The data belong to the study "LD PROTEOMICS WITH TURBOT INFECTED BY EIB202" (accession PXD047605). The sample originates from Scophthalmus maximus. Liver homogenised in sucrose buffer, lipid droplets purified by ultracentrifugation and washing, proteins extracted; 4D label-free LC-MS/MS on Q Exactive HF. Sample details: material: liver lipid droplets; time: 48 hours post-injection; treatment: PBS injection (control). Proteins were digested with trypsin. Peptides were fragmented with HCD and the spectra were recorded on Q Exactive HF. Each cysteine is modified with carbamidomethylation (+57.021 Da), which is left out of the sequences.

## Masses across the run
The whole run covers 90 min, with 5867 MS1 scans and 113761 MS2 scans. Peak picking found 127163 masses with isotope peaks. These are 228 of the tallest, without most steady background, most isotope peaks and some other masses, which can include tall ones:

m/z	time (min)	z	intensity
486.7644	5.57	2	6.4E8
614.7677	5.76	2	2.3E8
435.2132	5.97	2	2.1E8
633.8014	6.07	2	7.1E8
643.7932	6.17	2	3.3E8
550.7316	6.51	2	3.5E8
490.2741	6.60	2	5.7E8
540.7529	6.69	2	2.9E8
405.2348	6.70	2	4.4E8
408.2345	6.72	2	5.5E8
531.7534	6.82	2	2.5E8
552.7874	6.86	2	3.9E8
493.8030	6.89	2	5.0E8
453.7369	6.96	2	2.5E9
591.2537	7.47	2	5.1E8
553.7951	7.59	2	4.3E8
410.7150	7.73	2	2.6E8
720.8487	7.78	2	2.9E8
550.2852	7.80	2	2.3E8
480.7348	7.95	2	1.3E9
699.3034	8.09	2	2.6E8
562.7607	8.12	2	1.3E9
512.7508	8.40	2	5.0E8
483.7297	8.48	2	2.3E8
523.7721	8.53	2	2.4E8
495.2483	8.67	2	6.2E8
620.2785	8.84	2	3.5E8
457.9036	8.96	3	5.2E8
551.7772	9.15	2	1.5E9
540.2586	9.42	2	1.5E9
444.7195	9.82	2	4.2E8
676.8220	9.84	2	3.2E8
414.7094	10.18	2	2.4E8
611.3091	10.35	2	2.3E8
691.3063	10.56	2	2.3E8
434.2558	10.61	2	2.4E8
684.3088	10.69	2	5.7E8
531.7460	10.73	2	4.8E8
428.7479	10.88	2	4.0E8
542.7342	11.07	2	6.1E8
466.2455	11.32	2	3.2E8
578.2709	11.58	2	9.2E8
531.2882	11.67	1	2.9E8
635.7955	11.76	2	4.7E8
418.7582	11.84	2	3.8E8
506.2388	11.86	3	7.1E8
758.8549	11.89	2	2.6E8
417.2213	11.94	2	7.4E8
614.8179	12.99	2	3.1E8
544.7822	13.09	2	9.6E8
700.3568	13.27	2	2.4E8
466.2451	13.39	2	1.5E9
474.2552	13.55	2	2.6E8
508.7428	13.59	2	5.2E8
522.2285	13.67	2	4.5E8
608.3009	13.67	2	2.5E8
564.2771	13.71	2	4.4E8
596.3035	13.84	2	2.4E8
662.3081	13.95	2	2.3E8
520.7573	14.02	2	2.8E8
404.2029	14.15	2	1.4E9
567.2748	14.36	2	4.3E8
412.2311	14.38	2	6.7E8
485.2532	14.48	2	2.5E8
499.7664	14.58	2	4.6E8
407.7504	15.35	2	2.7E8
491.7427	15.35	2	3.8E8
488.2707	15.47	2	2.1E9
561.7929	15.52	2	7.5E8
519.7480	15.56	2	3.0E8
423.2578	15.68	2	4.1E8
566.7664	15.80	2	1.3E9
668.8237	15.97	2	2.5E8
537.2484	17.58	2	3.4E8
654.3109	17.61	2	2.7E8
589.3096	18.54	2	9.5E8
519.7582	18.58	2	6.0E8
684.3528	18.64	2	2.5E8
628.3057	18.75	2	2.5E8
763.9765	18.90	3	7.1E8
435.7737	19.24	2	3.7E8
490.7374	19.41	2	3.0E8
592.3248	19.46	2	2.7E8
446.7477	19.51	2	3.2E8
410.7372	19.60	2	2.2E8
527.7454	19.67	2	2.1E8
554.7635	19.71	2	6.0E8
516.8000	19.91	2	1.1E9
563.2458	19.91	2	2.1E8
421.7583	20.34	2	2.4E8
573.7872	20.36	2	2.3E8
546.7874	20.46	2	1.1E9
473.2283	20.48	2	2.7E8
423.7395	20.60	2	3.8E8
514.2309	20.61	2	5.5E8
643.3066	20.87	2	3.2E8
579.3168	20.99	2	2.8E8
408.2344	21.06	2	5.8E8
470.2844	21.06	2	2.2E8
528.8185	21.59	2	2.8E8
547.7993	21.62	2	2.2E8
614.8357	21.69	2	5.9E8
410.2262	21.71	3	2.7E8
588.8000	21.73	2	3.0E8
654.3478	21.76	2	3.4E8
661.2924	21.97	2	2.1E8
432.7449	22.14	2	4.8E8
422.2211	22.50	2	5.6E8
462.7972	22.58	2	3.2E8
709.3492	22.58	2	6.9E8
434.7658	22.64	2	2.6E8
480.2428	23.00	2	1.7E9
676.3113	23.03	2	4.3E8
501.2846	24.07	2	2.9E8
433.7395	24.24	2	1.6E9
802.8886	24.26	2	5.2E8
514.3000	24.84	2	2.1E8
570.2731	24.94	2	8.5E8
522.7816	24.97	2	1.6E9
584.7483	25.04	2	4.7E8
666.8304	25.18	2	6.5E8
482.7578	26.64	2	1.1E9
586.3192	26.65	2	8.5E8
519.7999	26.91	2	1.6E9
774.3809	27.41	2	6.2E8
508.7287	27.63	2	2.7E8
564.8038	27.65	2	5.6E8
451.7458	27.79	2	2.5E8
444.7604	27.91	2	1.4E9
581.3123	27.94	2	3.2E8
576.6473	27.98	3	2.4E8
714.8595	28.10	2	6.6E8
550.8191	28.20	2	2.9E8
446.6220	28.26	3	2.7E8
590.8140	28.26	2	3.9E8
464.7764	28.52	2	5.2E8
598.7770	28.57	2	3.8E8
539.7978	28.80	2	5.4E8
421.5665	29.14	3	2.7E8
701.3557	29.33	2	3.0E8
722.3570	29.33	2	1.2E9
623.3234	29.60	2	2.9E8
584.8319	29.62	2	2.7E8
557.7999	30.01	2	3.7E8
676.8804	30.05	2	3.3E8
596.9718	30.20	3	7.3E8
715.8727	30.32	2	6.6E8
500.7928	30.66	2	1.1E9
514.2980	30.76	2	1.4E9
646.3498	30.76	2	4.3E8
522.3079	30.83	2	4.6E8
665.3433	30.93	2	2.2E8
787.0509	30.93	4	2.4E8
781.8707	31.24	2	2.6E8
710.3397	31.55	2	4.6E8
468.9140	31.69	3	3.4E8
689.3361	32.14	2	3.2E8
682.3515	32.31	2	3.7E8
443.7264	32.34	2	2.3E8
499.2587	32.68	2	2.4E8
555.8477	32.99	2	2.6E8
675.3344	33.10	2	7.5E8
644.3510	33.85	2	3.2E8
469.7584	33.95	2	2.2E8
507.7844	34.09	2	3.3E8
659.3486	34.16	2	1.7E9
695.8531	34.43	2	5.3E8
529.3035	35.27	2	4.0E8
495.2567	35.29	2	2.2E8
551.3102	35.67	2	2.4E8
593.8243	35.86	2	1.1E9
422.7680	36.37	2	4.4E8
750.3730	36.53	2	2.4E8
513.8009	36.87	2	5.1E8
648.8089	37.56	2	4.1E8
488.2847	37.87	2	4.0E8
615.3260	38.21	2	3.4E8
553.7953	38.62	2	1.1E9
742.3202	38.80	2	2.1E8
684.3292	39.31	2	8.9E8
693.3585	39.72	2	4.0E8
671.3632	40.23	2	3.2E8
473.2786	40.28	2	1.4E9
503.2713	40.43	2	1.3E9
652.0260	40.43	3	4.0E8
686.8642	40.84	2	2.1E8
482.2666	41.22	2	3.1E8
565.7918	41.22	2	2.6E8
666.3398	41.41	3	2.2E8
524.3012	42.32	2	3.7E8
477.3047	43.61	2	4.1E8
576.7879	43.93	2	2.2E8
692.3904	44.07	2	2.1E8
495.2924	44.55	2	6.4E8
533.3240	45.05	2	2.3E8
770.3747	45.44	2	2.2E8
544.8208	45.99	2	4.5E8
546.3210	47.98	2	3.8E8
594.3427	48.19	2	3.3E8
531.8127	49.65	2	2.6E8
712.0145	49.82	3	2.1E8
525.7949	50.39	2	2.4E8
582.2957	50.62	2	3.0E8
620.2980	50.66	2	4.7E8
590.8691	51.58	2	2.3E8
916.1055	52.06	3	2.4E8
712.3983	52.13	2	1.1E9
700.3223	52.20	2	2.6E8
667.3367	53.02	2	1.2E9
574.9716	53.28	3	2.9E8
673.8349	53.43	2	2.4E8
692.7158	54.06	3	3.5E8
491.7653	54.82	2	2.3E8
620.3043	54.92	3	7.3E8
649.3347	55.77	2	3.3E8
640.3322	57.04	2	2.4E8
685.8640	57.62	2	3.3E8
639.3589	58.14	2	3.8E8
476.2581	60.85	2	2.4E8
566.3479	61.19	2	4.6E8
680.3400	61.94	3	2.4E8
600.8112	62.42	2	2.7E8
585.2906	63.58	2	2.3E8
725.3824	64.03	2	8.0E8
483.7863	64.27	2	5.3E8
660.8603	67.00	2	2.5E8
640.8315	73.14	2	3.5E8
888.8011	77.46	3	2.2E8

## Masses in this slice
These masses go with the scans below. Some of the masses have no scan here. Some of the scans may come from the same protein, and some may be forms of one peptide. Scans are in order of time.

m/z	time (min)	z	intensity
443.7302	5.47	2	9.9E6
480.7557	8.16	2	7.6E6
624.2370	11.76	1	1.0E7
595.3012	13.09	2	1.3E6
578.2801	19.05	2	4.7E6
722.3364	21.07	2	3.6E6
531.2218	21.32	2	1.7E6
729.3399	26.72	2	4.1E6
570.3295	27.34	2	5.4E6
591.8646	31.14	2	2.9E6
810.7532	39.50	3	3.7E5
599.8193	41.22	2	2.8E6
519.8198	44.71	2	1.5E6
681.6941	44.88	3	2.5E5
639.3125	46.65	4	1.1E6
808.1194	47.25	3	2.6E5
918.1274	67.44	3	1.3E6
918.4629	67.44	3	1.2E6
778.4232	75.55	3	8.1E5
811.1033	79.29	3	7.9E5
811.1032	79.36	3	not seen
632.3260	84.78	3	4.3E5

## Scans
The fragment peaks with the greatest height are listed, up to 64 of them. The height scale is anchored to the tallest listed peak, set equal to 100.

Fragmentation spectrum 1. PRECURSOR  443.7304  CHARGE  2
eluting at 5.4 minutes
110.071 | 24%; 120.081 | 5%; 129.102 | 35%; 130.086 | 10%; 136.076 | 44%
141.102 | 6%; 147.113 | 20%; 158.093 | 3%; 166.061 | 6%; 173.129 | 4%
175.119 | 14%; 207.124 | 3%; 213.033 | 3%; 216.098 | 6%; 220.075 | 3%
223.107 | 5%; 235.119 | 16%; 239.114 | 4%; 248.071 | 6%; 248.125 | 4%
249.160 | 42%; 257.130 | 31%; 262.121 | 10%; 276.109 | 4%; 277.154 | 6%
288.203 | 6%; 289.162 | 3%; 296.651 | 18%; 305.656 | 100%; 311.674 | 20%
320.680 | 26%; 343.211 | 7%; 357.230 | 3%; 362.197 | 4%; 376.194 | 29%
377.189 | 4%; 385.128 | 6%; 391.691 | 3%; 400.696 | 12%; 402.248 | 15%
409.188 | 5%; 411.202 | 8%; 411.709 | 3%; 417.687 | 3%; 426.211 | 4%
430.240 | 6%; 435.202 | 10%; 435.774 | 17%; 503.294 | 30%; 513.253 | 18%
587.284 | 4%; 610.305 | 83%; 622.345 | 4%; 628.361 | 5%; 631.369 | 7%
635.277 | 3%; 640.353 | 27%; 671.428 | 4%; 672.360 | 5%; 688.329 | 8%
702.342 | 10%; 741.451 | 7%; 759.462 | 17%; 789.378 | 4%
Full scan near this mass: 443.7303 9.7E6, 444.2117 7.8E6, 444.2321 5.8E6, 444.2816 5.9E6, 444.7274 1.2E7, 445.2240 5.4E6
Ions assigned: imm(H) = 110.071 | imm(Y) = 136.076 | y1-NH3 = 158.093 | y1 = 175.119 | internal-PH-CO = 207.124 | internal-PH = 235.119 | y5-H2O++ = 248.125 | a2 = 249.160 | y5++ = 257.130 | b2 = 277.154 | y3 = 289.162 | y6-H2O++ = 296.651 | y6++ = 305.656 | y7++ = 362.197 | y4 = 376.194 | y5 = 513.253 | y6 = 610.305
Match: YLPHSGGR (0.99)

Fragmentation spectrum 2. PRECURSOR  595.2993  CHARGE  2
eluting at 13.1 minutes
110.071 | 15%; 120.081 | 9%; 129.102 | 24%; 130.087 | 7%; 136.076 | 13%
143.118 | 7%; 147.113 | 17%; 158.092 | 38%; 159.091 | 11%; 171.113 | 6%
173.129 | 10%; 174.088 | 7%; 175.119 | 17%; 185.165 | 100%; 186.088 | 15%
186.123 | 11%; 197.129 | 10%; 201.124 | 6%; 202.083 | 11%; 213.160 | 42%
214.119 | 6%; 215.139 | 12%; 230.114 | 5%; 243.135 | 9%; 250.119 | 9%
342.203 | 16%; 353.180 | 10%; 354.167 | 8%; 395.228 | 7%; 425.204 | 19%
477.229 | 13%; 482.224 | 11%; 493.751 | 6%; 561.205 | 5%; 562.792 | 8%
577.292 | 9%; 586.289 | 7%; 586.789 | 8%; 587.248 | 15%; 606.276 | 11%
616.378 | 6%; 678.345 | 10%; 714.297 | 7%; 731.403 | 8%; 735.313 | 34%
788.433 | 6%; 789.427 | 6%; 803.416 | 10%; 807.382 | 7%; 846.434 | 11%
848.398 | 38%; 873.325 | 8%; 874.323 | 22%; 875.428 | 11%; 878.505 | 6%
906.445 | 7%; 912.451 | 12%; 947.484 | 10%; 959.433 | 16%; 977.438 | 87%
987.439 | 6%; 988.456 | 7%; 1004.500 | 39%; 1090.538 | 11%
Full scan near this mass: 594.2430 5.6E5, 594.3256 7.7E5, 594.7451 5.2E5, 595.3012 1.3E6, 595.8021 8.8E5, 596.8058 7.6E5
Ions assigned: y1-H2O = 129.102 | y1-NH3 = 130.087 | y1 = 147.113 | internal-SN-CO = 174.088 | a2 = 185.165 | internal-SN = 202.083 | b2 = 213.160 | internal-IE-CO = 215.139 | internal-IE = 243.135 | b3 = 342.203 | y4 = 477.229 | parent-H2O++ = 586.289 | parent-NH3++ = 586.789 | y5 = 606.276 | y6 = 735.313 | y7 = 848.398 | y8-H2O = 959.433 | y8 = 977.438 | y9 = 1090.538
Match: VIEIEESNEK (0.99)

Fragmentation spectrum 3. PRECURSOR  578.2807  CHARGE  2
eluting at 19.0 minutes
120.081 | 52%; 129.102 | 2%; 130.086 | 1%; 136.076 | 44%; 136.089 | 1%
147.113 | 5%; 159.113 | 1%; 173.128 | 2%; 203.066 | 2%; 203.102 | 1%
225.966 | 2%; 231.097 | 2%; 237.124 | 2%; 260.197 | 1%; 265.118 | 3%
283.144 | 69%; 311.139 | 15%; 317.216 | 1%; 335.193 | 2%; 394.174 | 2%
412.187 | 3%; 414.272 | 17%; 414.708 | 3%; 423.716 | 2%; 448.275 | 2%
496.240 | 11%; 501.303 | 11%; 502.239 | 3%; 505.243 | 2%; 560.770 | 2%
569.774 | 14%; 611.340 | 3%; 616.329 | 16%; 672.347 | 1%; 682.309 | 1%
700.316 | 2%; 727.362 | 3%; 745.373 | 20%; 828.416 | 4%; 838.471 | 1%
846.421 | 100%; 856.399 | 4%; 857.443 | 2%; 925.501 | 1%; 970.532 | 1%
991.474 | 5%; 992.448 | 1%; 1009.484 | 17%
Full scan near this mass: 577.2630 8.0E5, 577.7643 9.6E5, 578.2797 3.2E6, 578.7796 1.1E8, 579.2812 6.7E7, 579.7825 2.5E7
Ions assigned: y1-H2O = 129.102 | y1-NH3 = 130.086 | imm(Y) = 136.076 | y1 = 147.113 | a2 = 203.066 | y3 = 335.193 | y4 = 448.275 | y5 = 611.340 | y7 = 838.471 | y8 = 925.501
Match: DDSNLYISTK (0.99)
Probably mixed in: FYTEDSPGLK, 2+, precursor 578.78. Ions: y2 = 260.197 | b2 = 311.139 | y3 = 317.216 | b3 = 412.187 | y4 = 414.272 | y5 = 501.303 | y6 = 616.329 | y7 = 745.373 | y8 = 846.421 | y9 = 1009.484

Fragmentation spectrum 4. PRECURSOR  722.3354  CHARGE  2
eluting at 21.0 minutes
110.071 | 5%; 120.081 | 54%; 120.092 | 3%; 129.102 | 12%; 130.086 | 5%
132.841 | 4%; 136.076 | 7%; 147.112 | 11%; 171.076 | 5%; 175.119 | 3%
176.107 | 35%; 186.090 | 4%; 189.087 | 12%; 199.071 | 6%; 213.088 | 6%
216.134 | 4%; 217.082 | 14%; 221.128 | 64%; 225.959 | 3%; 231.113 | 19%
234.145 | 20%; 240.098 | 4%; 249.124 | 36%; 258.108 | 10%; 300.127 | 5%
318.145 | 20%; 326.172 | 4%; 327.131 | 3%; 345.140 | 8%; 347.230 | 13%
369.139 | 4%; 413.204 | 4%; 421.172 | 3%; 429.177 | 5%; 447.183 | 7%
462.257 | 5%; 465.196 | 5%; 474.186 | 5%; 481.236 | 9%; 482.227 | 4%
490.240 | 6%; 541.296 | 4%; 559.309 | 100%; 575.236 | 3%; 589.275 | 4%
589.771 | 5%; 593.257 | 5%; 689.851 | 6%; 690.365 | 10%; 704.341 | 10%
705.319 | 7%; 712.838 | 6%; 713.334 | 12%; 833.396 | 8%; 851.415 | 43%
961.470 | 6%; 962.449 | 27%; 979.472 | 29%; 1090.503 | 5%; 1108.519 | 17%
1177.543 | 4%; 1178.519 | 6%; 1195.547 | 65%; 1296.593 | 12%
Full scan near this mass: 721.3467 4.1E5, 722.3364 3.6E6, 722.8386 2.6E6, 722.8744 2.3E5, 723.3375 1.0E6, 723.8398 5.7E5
Ions assigned: imm(F) = 120.081 | y1-H2O = 129.102 | y1-NH3 = 130.086 | imm(Y) = 136.076 | y1 = 147.112 | internal-TS-H2O = 171.076 | internal-TS = 189.087 | internal-SE-H2O = 199.071 | internal-PD = 213.088 | y2-H2O = 216.134 | internal-SE = 217.082 | a2 = 221.128 | b2-H2O = 231.113 | y2 = 234.145 | internal-EQ-H2O = 240.098 | b2 = 249.124 | internal-EQ = 258.108 | b3-H2O = 318.145 | internal-PDL = 326.172 | internal-SEQ-H2O = 327.131 | internal-SEQ = 345.140 | y3 = 347.230 | internal-PDLS = 413.204 | internal-QEY = 421.172 | b4-H2O = 447.183 | y4 = 462.257 | b4 = 465.196 | internal-SEQE = 474.186 | y8-H2O++ = 481.236 | y8++ = 490.240 | y5-H2O = 541.296 | y5 = 559.309 | y10-H2O++ = 589.275 | b5 = 593.257 | parent-H2O++ = 713.334 | y7-H2O = 833.396 | y7 = 851.415 | y8-H2O = 961.470 | y8-NH3 = 962.449 | y8 = 979.472 | y9-H2O = 1090.503 | y9 = 1108.519 | y10-H2O = 1177.543 | y10-NH3 = 1178.519 | y10 = 1195.547 | y11 = 1296.593
Match: FTSEQEYPDLSK (0.99)

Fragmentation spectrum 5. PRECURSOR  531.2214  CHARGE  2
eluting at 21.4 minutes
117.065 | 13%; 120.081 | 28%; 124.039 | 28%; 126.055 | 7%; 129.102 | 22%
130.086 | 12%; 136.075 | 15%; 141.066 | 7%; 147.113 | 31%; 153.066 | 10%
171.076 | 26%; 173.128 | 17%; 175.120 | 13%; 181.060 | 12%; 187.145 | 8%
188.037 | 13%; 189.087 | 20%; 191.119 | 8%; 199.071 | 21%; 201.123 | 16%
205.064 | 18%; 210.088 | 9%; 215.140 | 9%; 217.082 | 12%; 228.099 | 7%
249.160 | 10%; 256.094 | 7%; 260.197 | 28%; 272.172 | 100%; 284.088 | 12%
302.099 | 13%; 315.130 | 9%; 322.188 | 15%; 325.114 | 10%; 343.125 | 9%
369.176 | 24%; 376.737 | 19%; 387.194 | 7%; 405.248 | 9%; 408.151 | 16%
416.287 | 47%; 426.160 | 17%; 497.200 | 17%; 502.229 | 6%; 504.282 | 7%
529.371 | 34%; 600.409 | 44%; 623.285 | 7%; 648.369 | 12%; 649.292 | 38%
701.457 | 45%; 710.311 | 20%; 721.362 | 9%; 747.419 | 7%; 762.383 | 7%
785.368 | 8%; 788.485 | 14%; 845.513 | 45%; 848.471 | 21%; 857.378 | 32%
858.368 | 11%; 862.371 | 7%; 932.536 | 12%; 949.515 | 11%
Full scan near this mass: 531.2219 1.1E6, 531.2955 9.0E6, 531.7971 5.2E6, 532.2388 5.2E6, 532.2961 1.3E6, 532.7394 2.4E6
Ions assigned: imm(F) = 120.081 | b2-CH4SO = 141.066 | y1 = 175.120 | b2 = 205.064 | y2 = 322.188 | y5 = 623.285 | y6 = 710.311 | y7 = 857.378
Match: GM(+15.99)FSADDFR (0.85)
Probably mixed in: ESGSTAIGVLK, 2+, precursor 531.30. Ions: y1 = 147.113 | b2 = 217.082 | y2 = 260.197 | y4 = 416.287 | y5 = 529.371 | y6 = 600.409 | y7 = 701.457 | y8 = 788.485 | y9 = 845.513 | y10 = 932.536

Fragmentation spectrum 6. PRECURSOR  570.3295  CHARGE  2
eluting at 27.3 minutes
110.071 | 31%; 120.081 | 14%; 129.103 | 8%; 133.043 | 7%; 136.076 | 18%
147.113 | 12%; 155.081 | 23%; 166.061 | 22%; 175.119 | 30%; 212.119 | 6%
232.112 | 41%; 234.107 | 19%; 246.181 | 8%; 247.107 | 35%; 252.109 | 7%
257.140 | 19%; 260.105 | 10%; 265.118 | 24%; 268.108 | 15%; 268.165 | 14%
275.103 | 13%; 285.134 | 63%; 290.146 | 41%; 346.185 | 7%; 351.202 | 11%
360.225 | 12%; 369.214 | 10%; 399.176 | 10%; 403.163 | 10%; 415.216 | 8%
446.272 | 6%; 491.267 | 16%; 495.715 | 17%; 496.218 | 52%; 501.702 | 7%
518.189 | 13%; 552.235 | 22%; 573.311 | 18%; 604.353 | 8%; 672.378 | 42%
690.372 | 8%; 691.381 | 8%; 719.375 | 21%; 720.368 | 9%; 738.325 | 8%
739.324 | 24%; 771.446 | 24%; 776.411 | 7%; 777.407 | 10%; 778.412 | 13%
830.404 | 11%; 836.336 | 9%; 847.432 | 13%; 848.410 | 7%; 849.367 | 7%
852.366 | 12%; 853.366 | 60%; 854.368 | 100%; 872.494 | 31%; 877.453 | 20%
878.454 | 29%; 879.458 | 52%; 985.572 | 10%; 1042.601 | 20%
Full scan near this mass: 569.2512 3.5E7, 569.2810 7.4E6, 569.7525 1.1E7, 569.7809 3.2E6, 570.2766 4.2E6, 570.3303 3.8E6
Ions assigned: b2 = 155.081 | y1 = 175.119 | b3 = 268.165 | y3 = 346.185 | b4-H2O = 351.202 | b4 = 369.214 | y5 = 573.311 | y6 = 672.378 | y7 = 771.446 | y8 = 872.494 | y9 = 985.572 | y10 = 1042.601
Match: PGLTVVQVGNR (0.99)

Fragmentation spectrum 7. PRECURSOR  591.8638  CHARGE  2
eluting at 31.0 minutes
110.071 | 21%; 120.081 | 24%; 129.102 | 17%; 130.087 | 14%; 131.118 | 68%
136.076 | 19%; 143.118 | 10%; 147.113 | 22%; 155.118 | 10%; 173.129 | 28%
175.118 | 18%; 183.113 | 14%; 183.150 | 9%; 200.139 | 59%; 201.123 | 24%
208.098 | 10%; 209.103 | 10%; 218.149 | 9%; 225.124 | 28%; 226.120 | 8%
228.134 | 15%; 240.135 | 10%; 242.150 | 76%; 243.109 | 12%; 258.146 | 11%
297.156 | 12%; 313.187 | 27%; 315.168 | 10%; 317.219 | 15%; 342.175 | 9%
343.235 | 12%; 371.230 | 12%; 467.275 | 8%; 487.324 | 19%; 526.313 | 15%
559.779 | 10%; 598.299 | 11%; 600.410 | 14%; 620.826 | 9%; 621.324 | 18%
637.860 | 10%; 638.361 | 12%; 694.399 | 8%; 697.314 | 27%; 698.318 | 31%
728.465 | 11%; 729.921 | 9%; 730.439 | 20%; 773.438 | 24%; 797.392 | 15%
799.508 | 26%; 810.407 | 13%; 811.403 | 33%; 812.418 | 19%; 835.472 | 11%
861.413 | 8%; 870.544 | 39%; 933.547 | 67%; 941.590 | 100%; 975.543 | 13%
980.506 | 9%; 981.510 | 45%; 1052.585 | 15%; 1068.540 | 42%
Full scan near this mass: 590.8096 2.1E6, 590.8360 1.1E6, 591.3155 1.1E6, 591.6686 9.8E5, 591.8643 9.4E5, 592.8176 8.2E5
Ions assigned: y1-H2O = 129.102 | y1-NH3 = 130.087 | y1 = 147.113 | y2-H2O = 200.139 | y2-NH3 = 201.123 | y2 = 218.149 | b2-NH3 = 225.124 | b2 = 242.150 | b3 = 313.187 | y3 = 317.219 | internal-QAAA = 342.175 | y5 = 487.324 | y6 = 600.410 | y7 = 728.465 | y8 = 799.508 | y9 = 870.544 | y10 = 941.590
Match: LQAAAQIGIVAK (0.99)
Probably mixed in: ISGLIYEETR, 2+, precursor 590.81. Ions: y1 = 175.118 | b3 = 258.146 | b4 = 371.230 | y5 = 697.314 | y8 = 980.506

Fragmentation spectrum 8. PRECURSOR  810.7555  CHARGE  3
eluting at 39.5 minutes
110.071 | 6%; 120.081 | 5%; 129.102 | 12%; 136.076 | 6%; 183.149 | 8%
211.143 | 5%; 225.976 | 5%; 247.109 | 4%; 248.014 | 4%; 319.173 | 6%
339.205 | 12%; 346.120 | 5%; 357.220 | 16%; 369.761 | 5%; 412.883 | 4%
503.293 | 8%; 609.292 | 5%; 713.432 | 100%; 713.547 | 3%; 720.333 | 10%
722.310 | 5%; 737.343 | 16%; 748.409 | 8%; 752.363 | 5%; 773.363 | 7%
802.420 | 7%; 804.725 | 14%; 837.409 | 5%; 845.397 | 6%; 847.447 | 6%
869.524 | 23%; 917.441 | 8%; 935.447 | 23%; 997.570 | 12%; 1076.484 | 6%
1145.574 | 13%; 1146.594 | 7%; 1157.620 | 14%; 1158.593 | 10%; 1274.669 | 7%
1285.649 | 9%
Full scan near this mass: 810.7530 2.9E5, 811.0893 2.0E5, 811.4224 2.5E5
Ions assigned: imm(Y) = 136.076 | internal-PI-CO = 183.149 | internal-PI = 211.143 | y3 = 319.173 | internal-PIQ = 339.205 | internal-CQG = 346.120 | y7++ = 357.220 | y5 = 503.293 | b5 = 609.292 | y7 = 713.432 | b6-NH3 = 720.333 | b6 = 737.343 | y14++ = 748.409 | y16++ = 847.447 | y9 = 869.524 | b8-H2O = 917.441 | b8 = 935.447 | y10 = 997.570 | b10 = 1145.574 | y11 = 1157.620 | y12 = 1285.649
Match: KSEYTQPTPIQCQGVPIALSGR (0.90)

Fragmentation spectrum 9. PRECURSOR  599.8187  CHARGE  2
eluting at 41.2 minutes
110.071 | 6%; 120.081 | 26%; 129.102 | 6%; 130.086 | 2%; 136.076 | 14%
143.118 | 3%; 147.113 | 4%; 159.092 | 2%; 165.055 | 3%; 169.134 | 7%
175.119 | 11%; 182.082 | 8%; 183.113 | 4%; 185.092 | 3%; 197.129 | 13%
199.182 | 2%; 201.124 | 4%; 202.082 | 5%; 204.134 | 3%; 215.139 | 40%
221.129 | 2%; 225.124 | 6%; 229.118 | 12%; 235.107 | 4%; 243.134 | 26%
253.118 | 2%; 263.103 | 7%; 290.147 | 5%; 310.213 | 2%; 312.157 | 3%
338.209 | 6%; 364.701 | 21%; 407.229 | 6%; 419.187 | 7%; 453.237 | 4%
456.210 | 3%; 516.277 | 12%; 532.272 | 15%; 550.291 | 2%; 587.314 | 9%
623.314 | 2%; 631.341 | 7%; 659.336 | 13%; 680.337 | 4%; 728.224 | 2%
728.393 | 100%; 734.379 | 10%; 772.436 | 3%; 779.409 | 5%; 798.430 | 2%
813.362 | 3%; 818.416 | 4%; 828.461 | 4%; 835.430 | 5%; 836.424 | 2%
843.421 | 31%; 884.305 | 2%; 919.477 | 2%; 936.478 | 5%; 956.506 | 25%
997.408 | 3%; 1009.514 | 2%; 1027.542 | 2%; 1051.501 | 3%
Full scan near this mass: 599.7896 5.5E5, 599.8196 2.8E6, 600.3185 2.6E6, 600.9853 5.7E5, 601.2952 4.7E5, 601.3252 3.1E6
Ions assigned: internal-PV-CO = 169.134 | y1 = 175.119 | internal-PV = 197.129 | internal-LD-CO = 201.124 | a2 = 215.139 | b2-H2O = 225.124 | internal-LD = 229.118 | b2 = 243.134 | y2 = 290.147 | internal-PVI = 310.213 | internal-DPV = 312.157 | b3-H2O = 338.209 | y6++ = 364.701 | y3 = 419.187 | b4-H2O = 453.237 | y4 = 532.272 | b5-H2O = 550.291 | y5 = 631.341 | y6 = 728.393 | y7 = 843.421 | y8 = 956.506
Match: ELLDPVIEDR (0.99)

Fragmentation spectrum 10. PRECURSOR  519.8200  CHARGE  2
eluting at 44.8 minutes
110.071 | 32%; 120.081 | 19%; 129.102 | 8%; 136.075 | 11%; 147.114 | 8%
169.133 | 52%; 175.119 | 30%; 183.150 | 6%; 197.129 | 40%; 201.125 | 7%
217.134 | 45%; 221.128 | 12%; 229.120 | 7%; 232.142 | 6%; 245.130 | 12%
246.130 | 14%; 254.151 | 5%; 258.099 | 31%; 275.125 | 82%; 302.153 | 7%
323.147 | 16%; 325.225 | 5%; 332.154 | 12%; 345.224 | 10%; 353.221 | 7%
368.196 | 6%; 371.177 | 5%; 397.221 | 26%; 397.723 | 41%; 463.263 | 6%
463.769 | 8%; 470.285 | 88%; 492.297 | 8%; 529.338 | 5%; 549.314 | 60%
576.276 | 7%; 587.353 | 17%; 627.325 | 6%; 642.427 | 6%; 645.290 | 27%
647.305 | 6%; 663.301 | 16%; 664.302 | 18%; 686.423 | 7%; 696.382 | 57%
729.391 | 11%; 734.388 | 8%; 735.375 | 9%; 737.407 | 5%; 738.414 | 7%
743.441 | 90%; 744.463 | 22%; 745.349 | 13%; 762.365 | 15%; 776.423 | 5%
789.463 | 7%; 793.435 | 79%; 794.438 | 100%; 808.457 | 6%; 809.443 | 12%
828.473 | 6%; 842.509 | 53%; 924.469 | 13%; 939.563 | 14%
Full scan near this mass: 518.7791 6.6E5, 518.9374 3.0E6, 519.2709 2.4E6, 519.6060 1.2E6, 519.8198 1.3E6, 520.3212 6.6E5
Ions assigned: a2 = 169.133 | y1 = 175.119 | b2 = 197.129 | y2 = 232.142 | y3 = 345.224 | y9++ = 470.285 | y7 = 743.441 | y8 = 842.509 | y9 = 939.563
Match: VPVELVGLGR (0.85)
Probably mixed in: HHPFGSVPFGFGIR, 3+, precursor 518.94. Ions: b2 = 275.125 | y5 = 549.314 | b6 = 663.301 | y6 = 696.382 | b7 = 762.365 | y7 = 793.435

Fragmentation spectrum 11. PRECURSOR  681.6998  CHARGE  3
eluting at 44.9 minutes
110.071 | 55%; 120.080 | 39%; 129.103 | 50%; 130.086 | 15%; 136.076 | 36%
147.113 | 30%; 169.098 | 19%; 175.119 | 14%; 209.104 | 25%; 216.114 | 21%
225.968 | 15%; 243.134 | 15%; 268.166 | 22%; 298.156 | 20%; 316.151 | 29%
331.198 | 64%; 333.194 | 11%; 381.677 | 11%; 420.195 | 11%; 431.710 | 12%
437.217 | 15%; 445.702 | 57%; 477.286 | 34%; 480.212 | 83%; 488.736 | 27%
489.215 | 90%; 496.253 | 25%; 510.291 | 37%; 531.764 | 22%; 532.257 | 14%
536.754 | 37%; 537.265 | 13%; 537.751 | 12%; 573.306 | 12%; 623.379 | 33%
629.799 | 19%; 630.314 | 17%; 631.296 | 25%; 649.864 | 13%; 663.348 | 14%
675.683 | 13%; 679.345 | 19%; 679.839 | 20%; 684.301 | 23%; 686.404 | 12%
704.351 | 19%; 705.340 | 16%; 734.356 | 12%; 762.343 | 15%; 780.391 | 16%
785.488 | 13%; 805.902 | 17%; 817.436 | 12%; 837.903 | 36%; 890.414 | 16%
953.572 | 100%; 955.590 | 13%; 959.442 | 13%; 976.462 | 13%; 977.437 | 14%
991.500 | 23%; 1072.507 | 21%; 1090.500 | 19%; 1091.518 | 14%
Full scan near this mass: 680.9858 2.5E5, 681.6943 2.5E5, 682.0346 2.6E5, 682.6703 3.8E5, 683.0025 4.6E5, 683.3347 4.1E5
Ions assigned: imm(H) = 110.071 | y1-H2O = 129.103 | y1-NH3 = 130.086 | y1 = 147.113 | internal-PA = 169.098 | b2 = 209.104 | internal-LE = 243.134 | internal-PAV = 268.166 | b6++ = 316.151 | y3 = 331.198 | b7++ = 381.677 | b4 = 437.217 | b8++ = 445.702 | y9++ = 477.286 | b9-H2O++ = 480.212 | b9++ = 489.215 | internal-PAVLE = 510.291 | b10-H2O++ = 536.754 | internal-PAVLEI = 623.379 | b12++ = 629.799 | b6 = 631.296 | parent-H2O+++ = 675.683 | b13++ = 679.345 | y6 = 686.404 | b7 = 762.343 | y7 = 785.488 | y9 = 953.572 | b9 = 977.437 | b10-H2O = 1072.507 | b10 = 1090.500
Match: HAIDGHMQSIPAVLEIPSK (0.90)

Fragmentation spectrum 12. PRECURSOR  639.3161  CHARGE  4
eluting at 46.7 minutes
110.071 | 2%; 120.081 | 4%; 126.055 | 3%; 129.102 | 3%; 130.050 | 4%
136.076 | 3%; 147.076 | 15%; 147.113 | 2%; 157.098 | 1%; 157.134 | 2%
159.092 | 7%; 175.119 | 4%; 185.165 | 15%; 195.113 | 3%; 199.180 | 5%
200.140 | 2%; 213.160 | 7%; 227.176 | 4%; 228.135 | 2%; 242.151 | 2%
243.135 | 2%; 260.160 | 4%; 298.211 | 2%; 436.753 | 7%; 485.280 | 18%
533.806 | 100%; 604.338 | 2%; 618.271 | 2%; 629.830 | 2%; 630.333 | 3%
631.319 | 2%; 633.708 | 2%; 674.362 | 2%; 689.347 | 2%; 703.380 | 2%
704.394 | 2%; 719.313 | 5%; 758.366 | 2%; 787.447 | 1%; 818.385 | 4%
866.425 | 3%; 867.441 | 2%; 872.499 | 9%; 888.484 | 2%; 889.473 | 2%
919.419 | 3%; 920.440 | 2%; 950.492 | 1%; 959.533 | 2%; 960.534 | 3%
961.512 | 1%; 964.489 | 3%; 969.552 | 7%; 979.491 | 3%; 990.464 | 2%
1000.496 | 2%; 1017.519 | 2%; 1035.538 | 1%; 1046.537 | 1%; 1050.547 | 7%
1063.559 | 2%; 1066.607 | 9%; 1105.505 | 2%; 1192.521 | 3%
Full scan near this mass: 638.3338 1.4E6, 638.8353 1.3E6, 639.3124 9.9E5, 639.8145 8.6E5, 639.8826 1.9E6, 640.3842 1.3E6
Ions assigned: imm(H) = 110.071 | y1-H2O = 129.102 | y1 = 147.113 | imm(W) = 159.092 | a2 = 185.165 | b2 = 213.160 | y5 = 618.271 | y6 = 719.313 | y7 = 818.385 | y8 = 919.419 | b9 = 950.492 | y9 = 990.464 | b10 = 1063.559 | y10 = 1105.505 | y11 = 1192.521
Match: IVGAPM(+15.99)HDLLLWSDATVTSCHSK (0.99)

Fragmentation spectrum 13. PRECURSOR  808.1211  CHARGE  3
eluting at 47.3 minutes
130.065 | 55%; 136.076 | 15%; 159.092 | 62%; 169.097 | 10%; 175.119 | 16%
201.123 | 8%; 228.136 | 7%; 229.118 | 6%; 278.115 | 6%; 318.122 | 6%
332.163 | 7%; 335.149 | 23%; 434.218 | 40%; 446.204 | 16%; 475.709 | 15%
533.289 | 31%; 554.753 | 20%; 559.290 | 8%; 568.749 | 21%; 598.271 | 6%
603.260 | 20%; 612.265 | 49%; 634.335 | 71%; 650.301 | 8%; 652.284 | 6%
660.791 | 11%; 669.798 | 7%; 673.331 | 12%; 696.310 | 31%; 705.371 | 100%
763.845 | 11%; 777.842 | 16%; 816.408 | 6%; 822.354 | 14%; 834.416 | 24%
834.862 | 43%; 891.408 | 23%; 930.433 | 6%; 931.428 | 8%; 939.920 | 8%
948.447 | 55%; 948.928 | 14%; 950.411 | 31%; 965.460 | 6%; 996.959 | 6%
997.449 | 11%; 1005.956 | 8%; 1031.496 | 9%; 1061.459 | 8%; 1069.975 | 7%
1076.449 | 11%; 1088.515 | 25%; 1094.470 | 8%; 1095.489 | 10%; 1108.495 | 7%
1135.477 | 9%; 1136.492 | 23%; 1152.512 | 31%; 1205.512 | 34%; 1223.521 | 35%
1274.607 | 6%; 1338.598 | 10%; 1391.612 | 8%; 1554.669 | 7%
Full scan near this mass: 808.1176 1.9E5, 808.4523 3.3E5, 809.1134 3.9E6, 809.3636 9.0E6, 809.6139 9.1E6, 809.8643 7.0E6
Ions assigned: no ion series assigned
Match: no confident match
A peptide near this m/z would explain some peaks: VEFHHGDQWSPAYNLNWGM(+15.99)NEATVVCR, 4+, precursor 809.11. Ions: y1 = 175.119 | b2 = 229.118 | y2 = 335.149 | y3 = 434.218 | y4 = 533.289 | y5 = 634.335 | b5 = 650.301 | y6 = 705.371 | b7 = 822.354 | y7 = 834.416 | b8 = 950.411 | y9 = 1095.489 | b9 = 1136.492 | y10 = 1152.512 | b10 = 1223.521 | y11 = 1338.598 | b12 = 1391.612 | b13 = 1554.669

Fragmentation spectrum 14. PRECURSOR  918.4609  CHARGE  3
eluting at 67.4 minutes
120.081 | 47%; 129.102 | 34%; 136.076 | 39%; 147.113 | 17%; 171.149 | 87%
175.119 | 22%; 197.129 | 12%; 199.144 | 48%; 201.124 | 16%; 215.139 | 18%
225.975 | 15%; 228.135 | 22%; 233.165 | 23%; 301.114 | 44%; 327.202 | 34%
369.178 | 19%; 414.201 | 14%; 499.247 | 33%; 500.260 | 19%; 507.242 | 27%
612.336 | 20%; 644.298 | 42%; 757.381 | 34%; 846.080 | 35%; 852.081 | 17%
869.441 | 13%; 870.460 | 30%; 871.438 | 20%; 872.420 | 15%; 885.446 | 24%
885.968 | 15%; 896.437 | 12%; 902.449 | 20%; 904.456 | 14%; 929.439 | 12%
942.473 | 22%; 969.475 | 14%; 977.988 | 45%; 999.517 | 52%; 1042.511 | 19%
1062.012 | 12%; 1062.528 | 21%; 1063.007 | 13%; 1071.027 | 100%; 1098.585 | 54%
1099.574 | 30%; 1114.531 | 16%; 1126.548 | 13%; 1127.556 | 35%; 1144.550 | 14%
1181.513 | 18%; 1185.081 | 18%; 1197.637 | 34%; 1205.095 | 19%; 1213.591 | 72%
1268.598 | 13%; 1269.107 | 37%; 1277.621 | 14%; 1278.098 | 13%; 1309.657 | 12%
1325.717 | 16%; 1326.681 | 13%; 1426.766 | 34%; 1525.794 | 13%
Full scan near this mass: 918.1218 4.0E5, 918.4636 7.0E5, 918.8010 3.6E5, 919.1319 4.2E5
Ions assigned: y1-H2O = 129.102 | y1 = 147.113 | a2 = 171.149 | b2 = 199.144 | internal-VT = 201.124 | internal-VQ = 228.135 | internal-QGD = 301.114 | b3 = 327.202 | internal-QGDI = 414.201 | b5 = 499.247 | y9++ = 500.260 | y5 = 507.242 | b6 = 612.336 | y6 = 644.298 | y7 = 757.381 | y24+++ = 852.081 | b9 = 869.441 | y8 = 870.460 | y16++ = 885.446 | y17++ = 942.473 | y18-NH3++ = 969.475 | y18++ = 977.988 | y9 = 999.517 | y19++ = 1042.511 | y20-H2O++ = 1062.012 | y20-NH3++ = 1062.528 | y20++ = 1071.027 | y10 = 1098.585 | y21++ = 1127.556 | y22++ = 1185.081 | y11 = 1197.637 | y23-NH3++ = 1205.095 | y23++ = 1213.591 | y24-H2O++ = 1268.598 | y24-NH3++ = 1269.107 | y24++ = 1277.621 | y12 = 1325.717 | y13 = 1426.766 | y14 = 1525.794
Match: VVQGDIGEANEDVTQVVELLHSGTDK via the M+1 peak (0.99)

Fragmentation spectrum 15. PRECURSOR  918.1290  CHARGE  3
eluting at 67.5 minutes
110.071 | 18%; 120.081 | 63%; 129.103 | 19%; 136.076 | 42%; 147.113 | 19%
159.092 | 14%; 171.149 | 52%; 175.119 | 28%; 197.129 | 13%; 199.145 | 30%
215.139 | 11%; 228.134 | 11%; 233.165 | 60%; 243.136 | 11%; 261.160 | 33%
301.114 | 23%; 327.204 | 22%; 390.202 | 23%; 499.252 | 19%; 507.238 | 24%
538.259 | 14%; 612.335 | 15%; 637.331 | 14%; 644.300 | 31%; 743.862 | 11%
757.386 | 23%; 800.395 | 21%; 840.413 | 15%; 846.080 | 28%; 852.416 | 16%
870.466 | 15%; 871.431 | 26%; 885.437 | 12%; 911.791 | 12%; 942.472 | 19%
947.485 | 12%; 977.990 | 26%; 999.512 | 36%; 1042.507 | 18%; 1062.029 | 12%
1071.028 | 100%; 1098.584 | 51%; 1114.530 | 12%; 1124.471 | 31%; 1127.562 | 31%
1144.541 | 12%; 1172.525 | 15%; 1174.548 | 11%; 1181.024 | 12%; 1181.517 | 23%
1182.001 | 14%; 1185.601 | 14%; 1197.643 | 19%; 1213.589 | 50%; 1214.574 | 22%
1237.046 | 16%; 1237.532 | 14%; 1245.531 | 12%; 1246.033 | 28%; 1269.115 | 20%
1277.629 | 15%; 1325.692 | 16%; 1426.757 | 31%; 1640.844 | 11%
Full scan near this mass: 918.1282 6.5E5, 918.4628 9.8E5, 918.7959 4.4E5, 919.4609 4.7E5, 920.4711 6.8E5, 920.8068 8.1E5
Ions assigned: imm(H) = 110.071 | y1-H2O = 129.103 | y1 = 147.113 | a2 = 171.149 | b2 = 199.145 | internal-EL-CO = 215.139 | internal-VQ = 228.134 | internal-EL = 243.136 | internal-QGD = 301.114 | b3 = 327.204 | b5 = 499.252 | y5 = 507.238 | b6 = 612.335 | y6 = 644.300 | y7 = 757.386 | b9-NH3 = 852.416 | y8 = 870.466 | y16++ = 885.437 | y17++ = 942.472 | y18++ = 977.990 | y9 = 999.512 | y19++ = 1042.507 | y20-H2O++ = 1062.029 | y20++ = 1071.028 | y10 = 1098.584 | y21++ = 1127.562 | y11 = 1197.643 | y23++ = 1213.589 | y24-NH3++ = 1269.115 | y24++ = 1277.629 | y12 = 1325.692 | y13 = 1426.757 | y15 = 1640.844
Match: VVQGDIGEANEDVTQVVELLHSGTDK (0.99)

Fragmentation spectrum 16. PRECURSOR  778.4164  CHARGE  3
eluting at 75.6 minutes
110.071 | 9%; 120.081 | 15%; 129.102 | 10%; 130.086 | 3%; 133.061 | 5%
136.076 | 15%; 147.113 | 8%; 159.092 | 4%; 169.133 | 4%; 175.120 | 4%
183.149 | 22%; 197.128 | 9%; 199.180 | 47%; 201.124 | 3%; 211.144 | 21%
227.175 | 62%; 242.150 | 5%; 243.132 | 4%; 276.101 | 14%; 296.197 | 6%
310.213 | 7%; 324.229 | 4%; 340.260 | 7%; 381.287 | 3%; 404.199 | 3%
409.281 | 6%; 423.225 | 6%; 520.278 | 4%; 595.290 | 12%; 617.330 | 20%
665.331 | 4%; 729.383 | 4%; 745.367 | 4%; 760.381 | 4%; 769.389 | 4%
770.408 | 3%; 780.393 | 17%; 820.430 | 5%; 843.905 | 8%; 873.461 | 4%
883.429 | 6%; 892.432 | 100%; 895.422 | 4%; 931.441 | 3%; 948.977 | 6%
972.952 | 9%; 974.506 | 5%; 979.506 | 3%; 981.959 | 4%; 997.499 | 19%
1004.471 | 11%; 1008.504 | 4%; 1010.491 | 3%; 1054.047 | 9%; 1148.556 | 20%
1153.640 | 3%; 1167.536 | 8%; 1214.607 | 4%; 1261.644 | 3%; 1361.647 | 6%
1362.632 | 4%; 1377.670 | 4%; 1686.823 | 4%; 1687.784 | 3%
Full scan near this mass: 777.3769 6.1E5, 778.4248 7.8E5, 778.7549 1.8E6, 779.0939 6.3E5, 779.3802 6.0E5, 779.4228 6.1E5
Ions assigned: imm(H) = 110.071 | imm(F) = 120.081 | y1-H2O = 129.102 | y1-NH3 = 130.086 | imm(Y) = 136.076 | y1 = 147.113 | internal-LP-CO = 183.149 | a2 = 199.180 | internal-LP = 211.144 | b2 = 227.175 | internal-EI = 243.132 | internal-ILP = 324.229 | b3 = 340.260 | y3 = 423.225 | y4 = 520.278 | y5 = 617.330 | y6 = 780.393 | y14++ = 843.905 | y15-H2O++ = 883.429 | y15++ = 892.432 | y7 = 895.422 | y16++ = 948.977 | y17++ = 997.499 | y8 = 1008.504 | y18++ = 1054.047 | y11 = 1361.647
Match: IILPLPPIDHSEIDYPPFEK (0.99)

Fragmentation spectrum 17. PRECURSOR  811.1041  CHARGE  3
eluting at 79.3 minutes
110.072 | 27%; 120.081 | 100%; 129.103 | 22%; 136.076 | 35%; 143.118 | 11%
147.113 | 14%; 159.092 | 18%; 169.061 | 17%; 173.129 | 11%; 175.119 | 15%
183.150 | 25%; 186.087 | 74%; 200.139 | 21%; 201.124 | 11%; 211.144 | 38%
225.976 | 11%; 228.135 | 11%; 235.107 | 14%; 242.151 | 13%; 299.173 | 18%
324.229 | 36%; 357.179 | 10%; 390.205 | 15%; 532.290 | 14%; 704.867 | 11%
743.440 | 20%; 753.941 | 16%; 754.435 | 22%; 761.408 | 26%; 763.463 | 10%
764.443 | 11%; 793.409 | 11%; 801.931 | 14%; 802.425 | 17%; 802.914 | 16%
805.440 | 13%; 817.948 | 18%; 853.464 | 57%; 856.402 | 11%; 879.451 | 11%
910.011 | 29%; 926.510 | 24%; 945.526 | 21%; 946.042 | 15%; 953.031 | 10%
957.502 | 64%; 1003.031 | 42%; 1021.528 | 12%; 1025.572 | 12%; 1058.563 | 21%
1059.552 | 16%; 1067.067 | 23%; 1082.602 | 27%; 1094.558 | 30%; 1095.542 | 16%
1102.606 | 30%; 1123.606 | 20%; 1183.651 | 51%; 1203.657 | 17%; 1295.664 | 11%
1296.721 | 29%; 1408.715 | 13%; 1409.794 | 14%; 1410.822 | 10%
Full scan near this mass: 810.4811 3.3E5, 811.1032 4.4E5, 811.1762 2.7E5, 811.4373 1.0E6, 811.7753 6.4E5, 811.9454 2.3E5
Ions assigned: imm(H) = 110.072 | b2-NH3 = 169.061 | y1 = 175.119 | b2 = 186.087 | b3 = 299.173 | internal-IQD = 357.179 | y3 = 390.205 | y12++ = 704.867 | y13++ = 761.408 | parent-NH3+++ = 805.440 | y14++ = 817.948 | y15++ = 853.464 | y16++ = 910.011 | y17++ = 945.526 | y8 = 957.502 | y18++ = 1003.031 | y19-NH3++ = 1058.563 | y19++ = 1067.067 | y9 = 1094.558 | y20++ = 1123.606 | y12 = 1408.715
Match: GQIQDAIALINSLHPELLDTNR (0.99)
Probably mixed in: IPIITGVYYIVGGVR, 2+, precursor 810.48. Ions: b2 = 211.144 | b3 = 324.229 | y8 = 926.510 | y9 = 1025.572 | y10 = 1082.602 | y11 = 1183.651

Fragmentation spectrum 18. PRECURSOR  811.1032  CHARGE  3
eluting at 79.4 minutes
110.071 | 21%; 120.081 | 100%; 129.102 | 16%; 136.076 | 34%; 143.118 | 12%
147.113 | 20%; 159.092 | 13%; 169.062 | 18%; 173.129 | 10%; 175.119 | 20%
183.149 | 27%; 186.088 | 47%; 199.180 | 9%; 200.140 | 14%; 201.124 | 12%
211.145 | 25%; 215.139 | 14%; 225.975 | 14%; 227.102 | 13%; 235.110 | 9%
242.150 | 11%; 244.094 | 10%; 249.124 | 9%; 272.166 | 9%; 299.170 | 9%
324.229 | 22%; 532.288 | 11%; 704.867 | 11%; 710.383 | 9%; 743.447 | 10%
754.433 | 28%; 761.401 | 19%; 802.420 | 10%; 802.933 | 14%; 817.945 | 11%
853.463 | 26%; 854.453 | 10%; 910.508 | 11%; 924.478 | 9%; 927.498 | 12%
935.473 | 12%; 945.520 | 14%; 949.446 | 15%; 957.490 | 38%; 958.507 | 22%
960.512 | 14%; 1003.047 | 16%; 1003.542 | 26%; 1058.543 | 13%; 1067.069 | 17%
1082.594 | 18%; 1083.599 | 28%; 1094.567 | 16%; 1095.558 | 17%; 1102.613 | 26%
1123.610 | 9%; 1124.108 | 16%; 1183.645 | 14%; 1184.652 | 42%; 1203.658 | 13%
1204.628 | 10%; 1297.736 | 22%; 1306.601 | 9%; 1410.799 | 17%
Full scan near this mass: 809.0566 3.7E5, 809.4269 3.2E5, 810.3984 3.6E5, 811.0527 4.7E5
The same precursor as scan 17 and at about the same time. The peaks in common include scan 17's y12++, y13++, y14++, y15++, y17++, y18++, y19++ and y20++.
Ions assigned: imm(H) = 110.071 | b2-NH3 = 169.062 | y1 = 175.119 | b2 = 186.088 | b3 = 299.170 | y12++ = 704.867 | y13++ = 761.401 | y14++ = 817.945 | y15++ = 853.463 | b9 = 910.508 | y17++ = 945.520 | y8 = 957.490 | y18++ = 1003.047 | y18++ 13C = 1003.542 | y19-NH3++ = 1058.543 | y19++ = 1067.069 | y9 = 1094.567 | y20++ = 1123.610 | y20++ 13C = 1124.108
Match: GQIQDAIALINSLHPELLDTNR (0.99)

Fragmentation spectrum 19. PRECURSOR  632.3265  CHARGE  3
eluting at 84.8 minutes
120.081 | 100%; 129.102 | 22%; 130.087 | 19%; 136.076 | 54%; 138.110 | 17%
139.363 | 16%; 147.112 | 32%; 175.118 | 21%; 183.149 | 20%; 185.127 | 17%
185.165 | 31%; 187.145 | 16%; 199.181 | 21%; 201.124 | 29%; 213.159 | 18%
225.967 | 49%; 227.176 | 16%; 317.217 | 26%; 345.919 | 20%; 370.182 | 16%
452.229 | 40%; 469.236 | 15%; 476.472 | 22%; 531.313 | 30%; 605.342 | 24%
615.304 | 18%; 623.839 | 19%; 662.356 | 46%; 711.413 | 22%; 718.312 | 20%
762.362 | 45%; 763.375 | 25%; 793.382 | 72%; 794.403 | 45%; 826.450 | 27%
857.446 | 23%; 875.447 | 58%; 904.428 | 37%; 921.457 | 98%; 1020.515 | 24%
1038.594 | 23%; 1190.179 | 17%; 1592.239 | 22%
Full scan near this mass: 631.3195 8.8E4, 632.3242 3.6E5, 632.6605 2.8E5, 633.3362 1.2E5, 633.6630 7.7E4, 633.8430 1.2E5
Ions assigned: imm(F) = 120.081 | y1-H2O = 129.102 | y1-NH3 = 130.087 | y1 = 147.112 | internal-LV-CO = 185.165 | internal-LV = 213.159 | y3 = 317.217 | y8-H2O++ = 452.229 | y5 = 531.313 | b6-H2O = 615.304 | y6 = 662.356 | b7 = 762.362 | y7 = 793.382 | b8-H2O = 857.446 | b8 = 875.447 | y8-NH3 = 904.428 | y8 = 921.457 | y9 = 1020.515
Match: LGFSEVELVQMMVDGIK (0.99)

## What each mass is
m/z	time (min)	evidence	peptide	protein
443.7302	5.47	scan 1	YLPHSGGR	Small ribosomal subunit protein uS7 (A0A6A4RVP6)
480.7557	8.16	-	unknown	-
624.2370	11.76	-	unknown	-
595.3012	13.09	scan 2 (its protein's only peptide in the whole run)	VIEIEESNEK	peptidylprolyl isomerase (A0A8D3BGV7) (rests on one peptide)
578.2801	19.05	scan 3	DDSNLYISTK	methenyltetrahydrofolate cyclohydrolase (A0A6A4RVN1)
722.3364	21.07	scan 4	FTSEQEYPDLSK	CKB
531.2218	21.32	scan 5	GM(+15.99)FSADDFR	ATP6V1F
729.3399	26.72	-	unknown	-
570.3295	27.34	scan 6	PGLTVVQVGNR	methenyltetrahydrofolate cyclohydrolase (A0A6A4RVN1)
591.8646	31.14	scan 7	LQAAAQIGIVAK	methenyltetrahydrofolate cyclohydrolase (A0A6A4RVN1)
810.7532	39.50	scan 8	KSEYTQPTPIQCQGVPIALSGR	ddx42
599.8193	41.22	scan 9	ELLDPVIEDR	CKB
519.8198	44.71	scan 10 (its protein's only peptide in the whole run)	VPVELVGLGR	Putative F-box only protein 10 (A0A2U9BQM1) (rests on one peptide)
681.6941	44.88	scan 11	HAIDGHMQSIPAVLEIPSK	ATP6V1F
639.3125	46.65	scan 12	IVGAPM(+15.99)HDLLLWSDATVTSCHSK	methenyltetrahydrofolate cyclohydrolase (A0A6A4RVN1)
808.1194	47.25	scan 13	unknown	-
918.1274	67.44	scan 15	VVQGDIGEANEDVTQVVELLHSGTDK	ddx42
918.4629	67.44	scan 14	VVQGDIGEANEDVTQVVELLHSGTDK via the M+1 peak	ddx42
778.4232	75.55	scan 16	IILPLPPIDHSEIDYPPFEK	ddx42
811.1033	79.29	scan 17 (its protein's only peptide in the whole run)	GQIQDAIALINSLHPELLDTNR	CTLH domain-containing protein (A0A8D3AA02) (rests on one peptide)
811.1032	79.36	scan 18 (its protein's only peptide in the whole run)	GQIQDAIALINSLHPELLDTNR	CTLH domain-containing protein (A0A8D3AA02) (rests on one peptide)
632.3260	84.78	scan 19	LGFSEVELVQMMVDGIK	CKB

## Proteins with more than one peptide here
- Scans 3, 6, 7 and 12: 4 peptides of methenyltetrahydrofolate cyclohydrolase (F2P81_024668, A0A6A4RVN1). These scans cover residues 56-88 and 173-195 of its 230 residues.
- Scans 4, 9 and 19: 3 peptides of creatine kinase (CKB, A0A8D3CIK9). These scans cover residues 40-51, 113-122 and 368-384 of its 407 residues.
- Scans 5 and 11: 2 peptides of V-type proton ATPase subunit F (ATP6V1F, A0A2U9B379). These scans cover residues 76-94 and 111-119 of its 119 residues.
- Scans 8, 14, 15 and 16: 3 peptides of ATP-dependent RNA helicase DDX42 (ddx42, A0A8D3CUT9). These scans cover residues 214-233, 288-309 and 477-502 of its 1007 residues.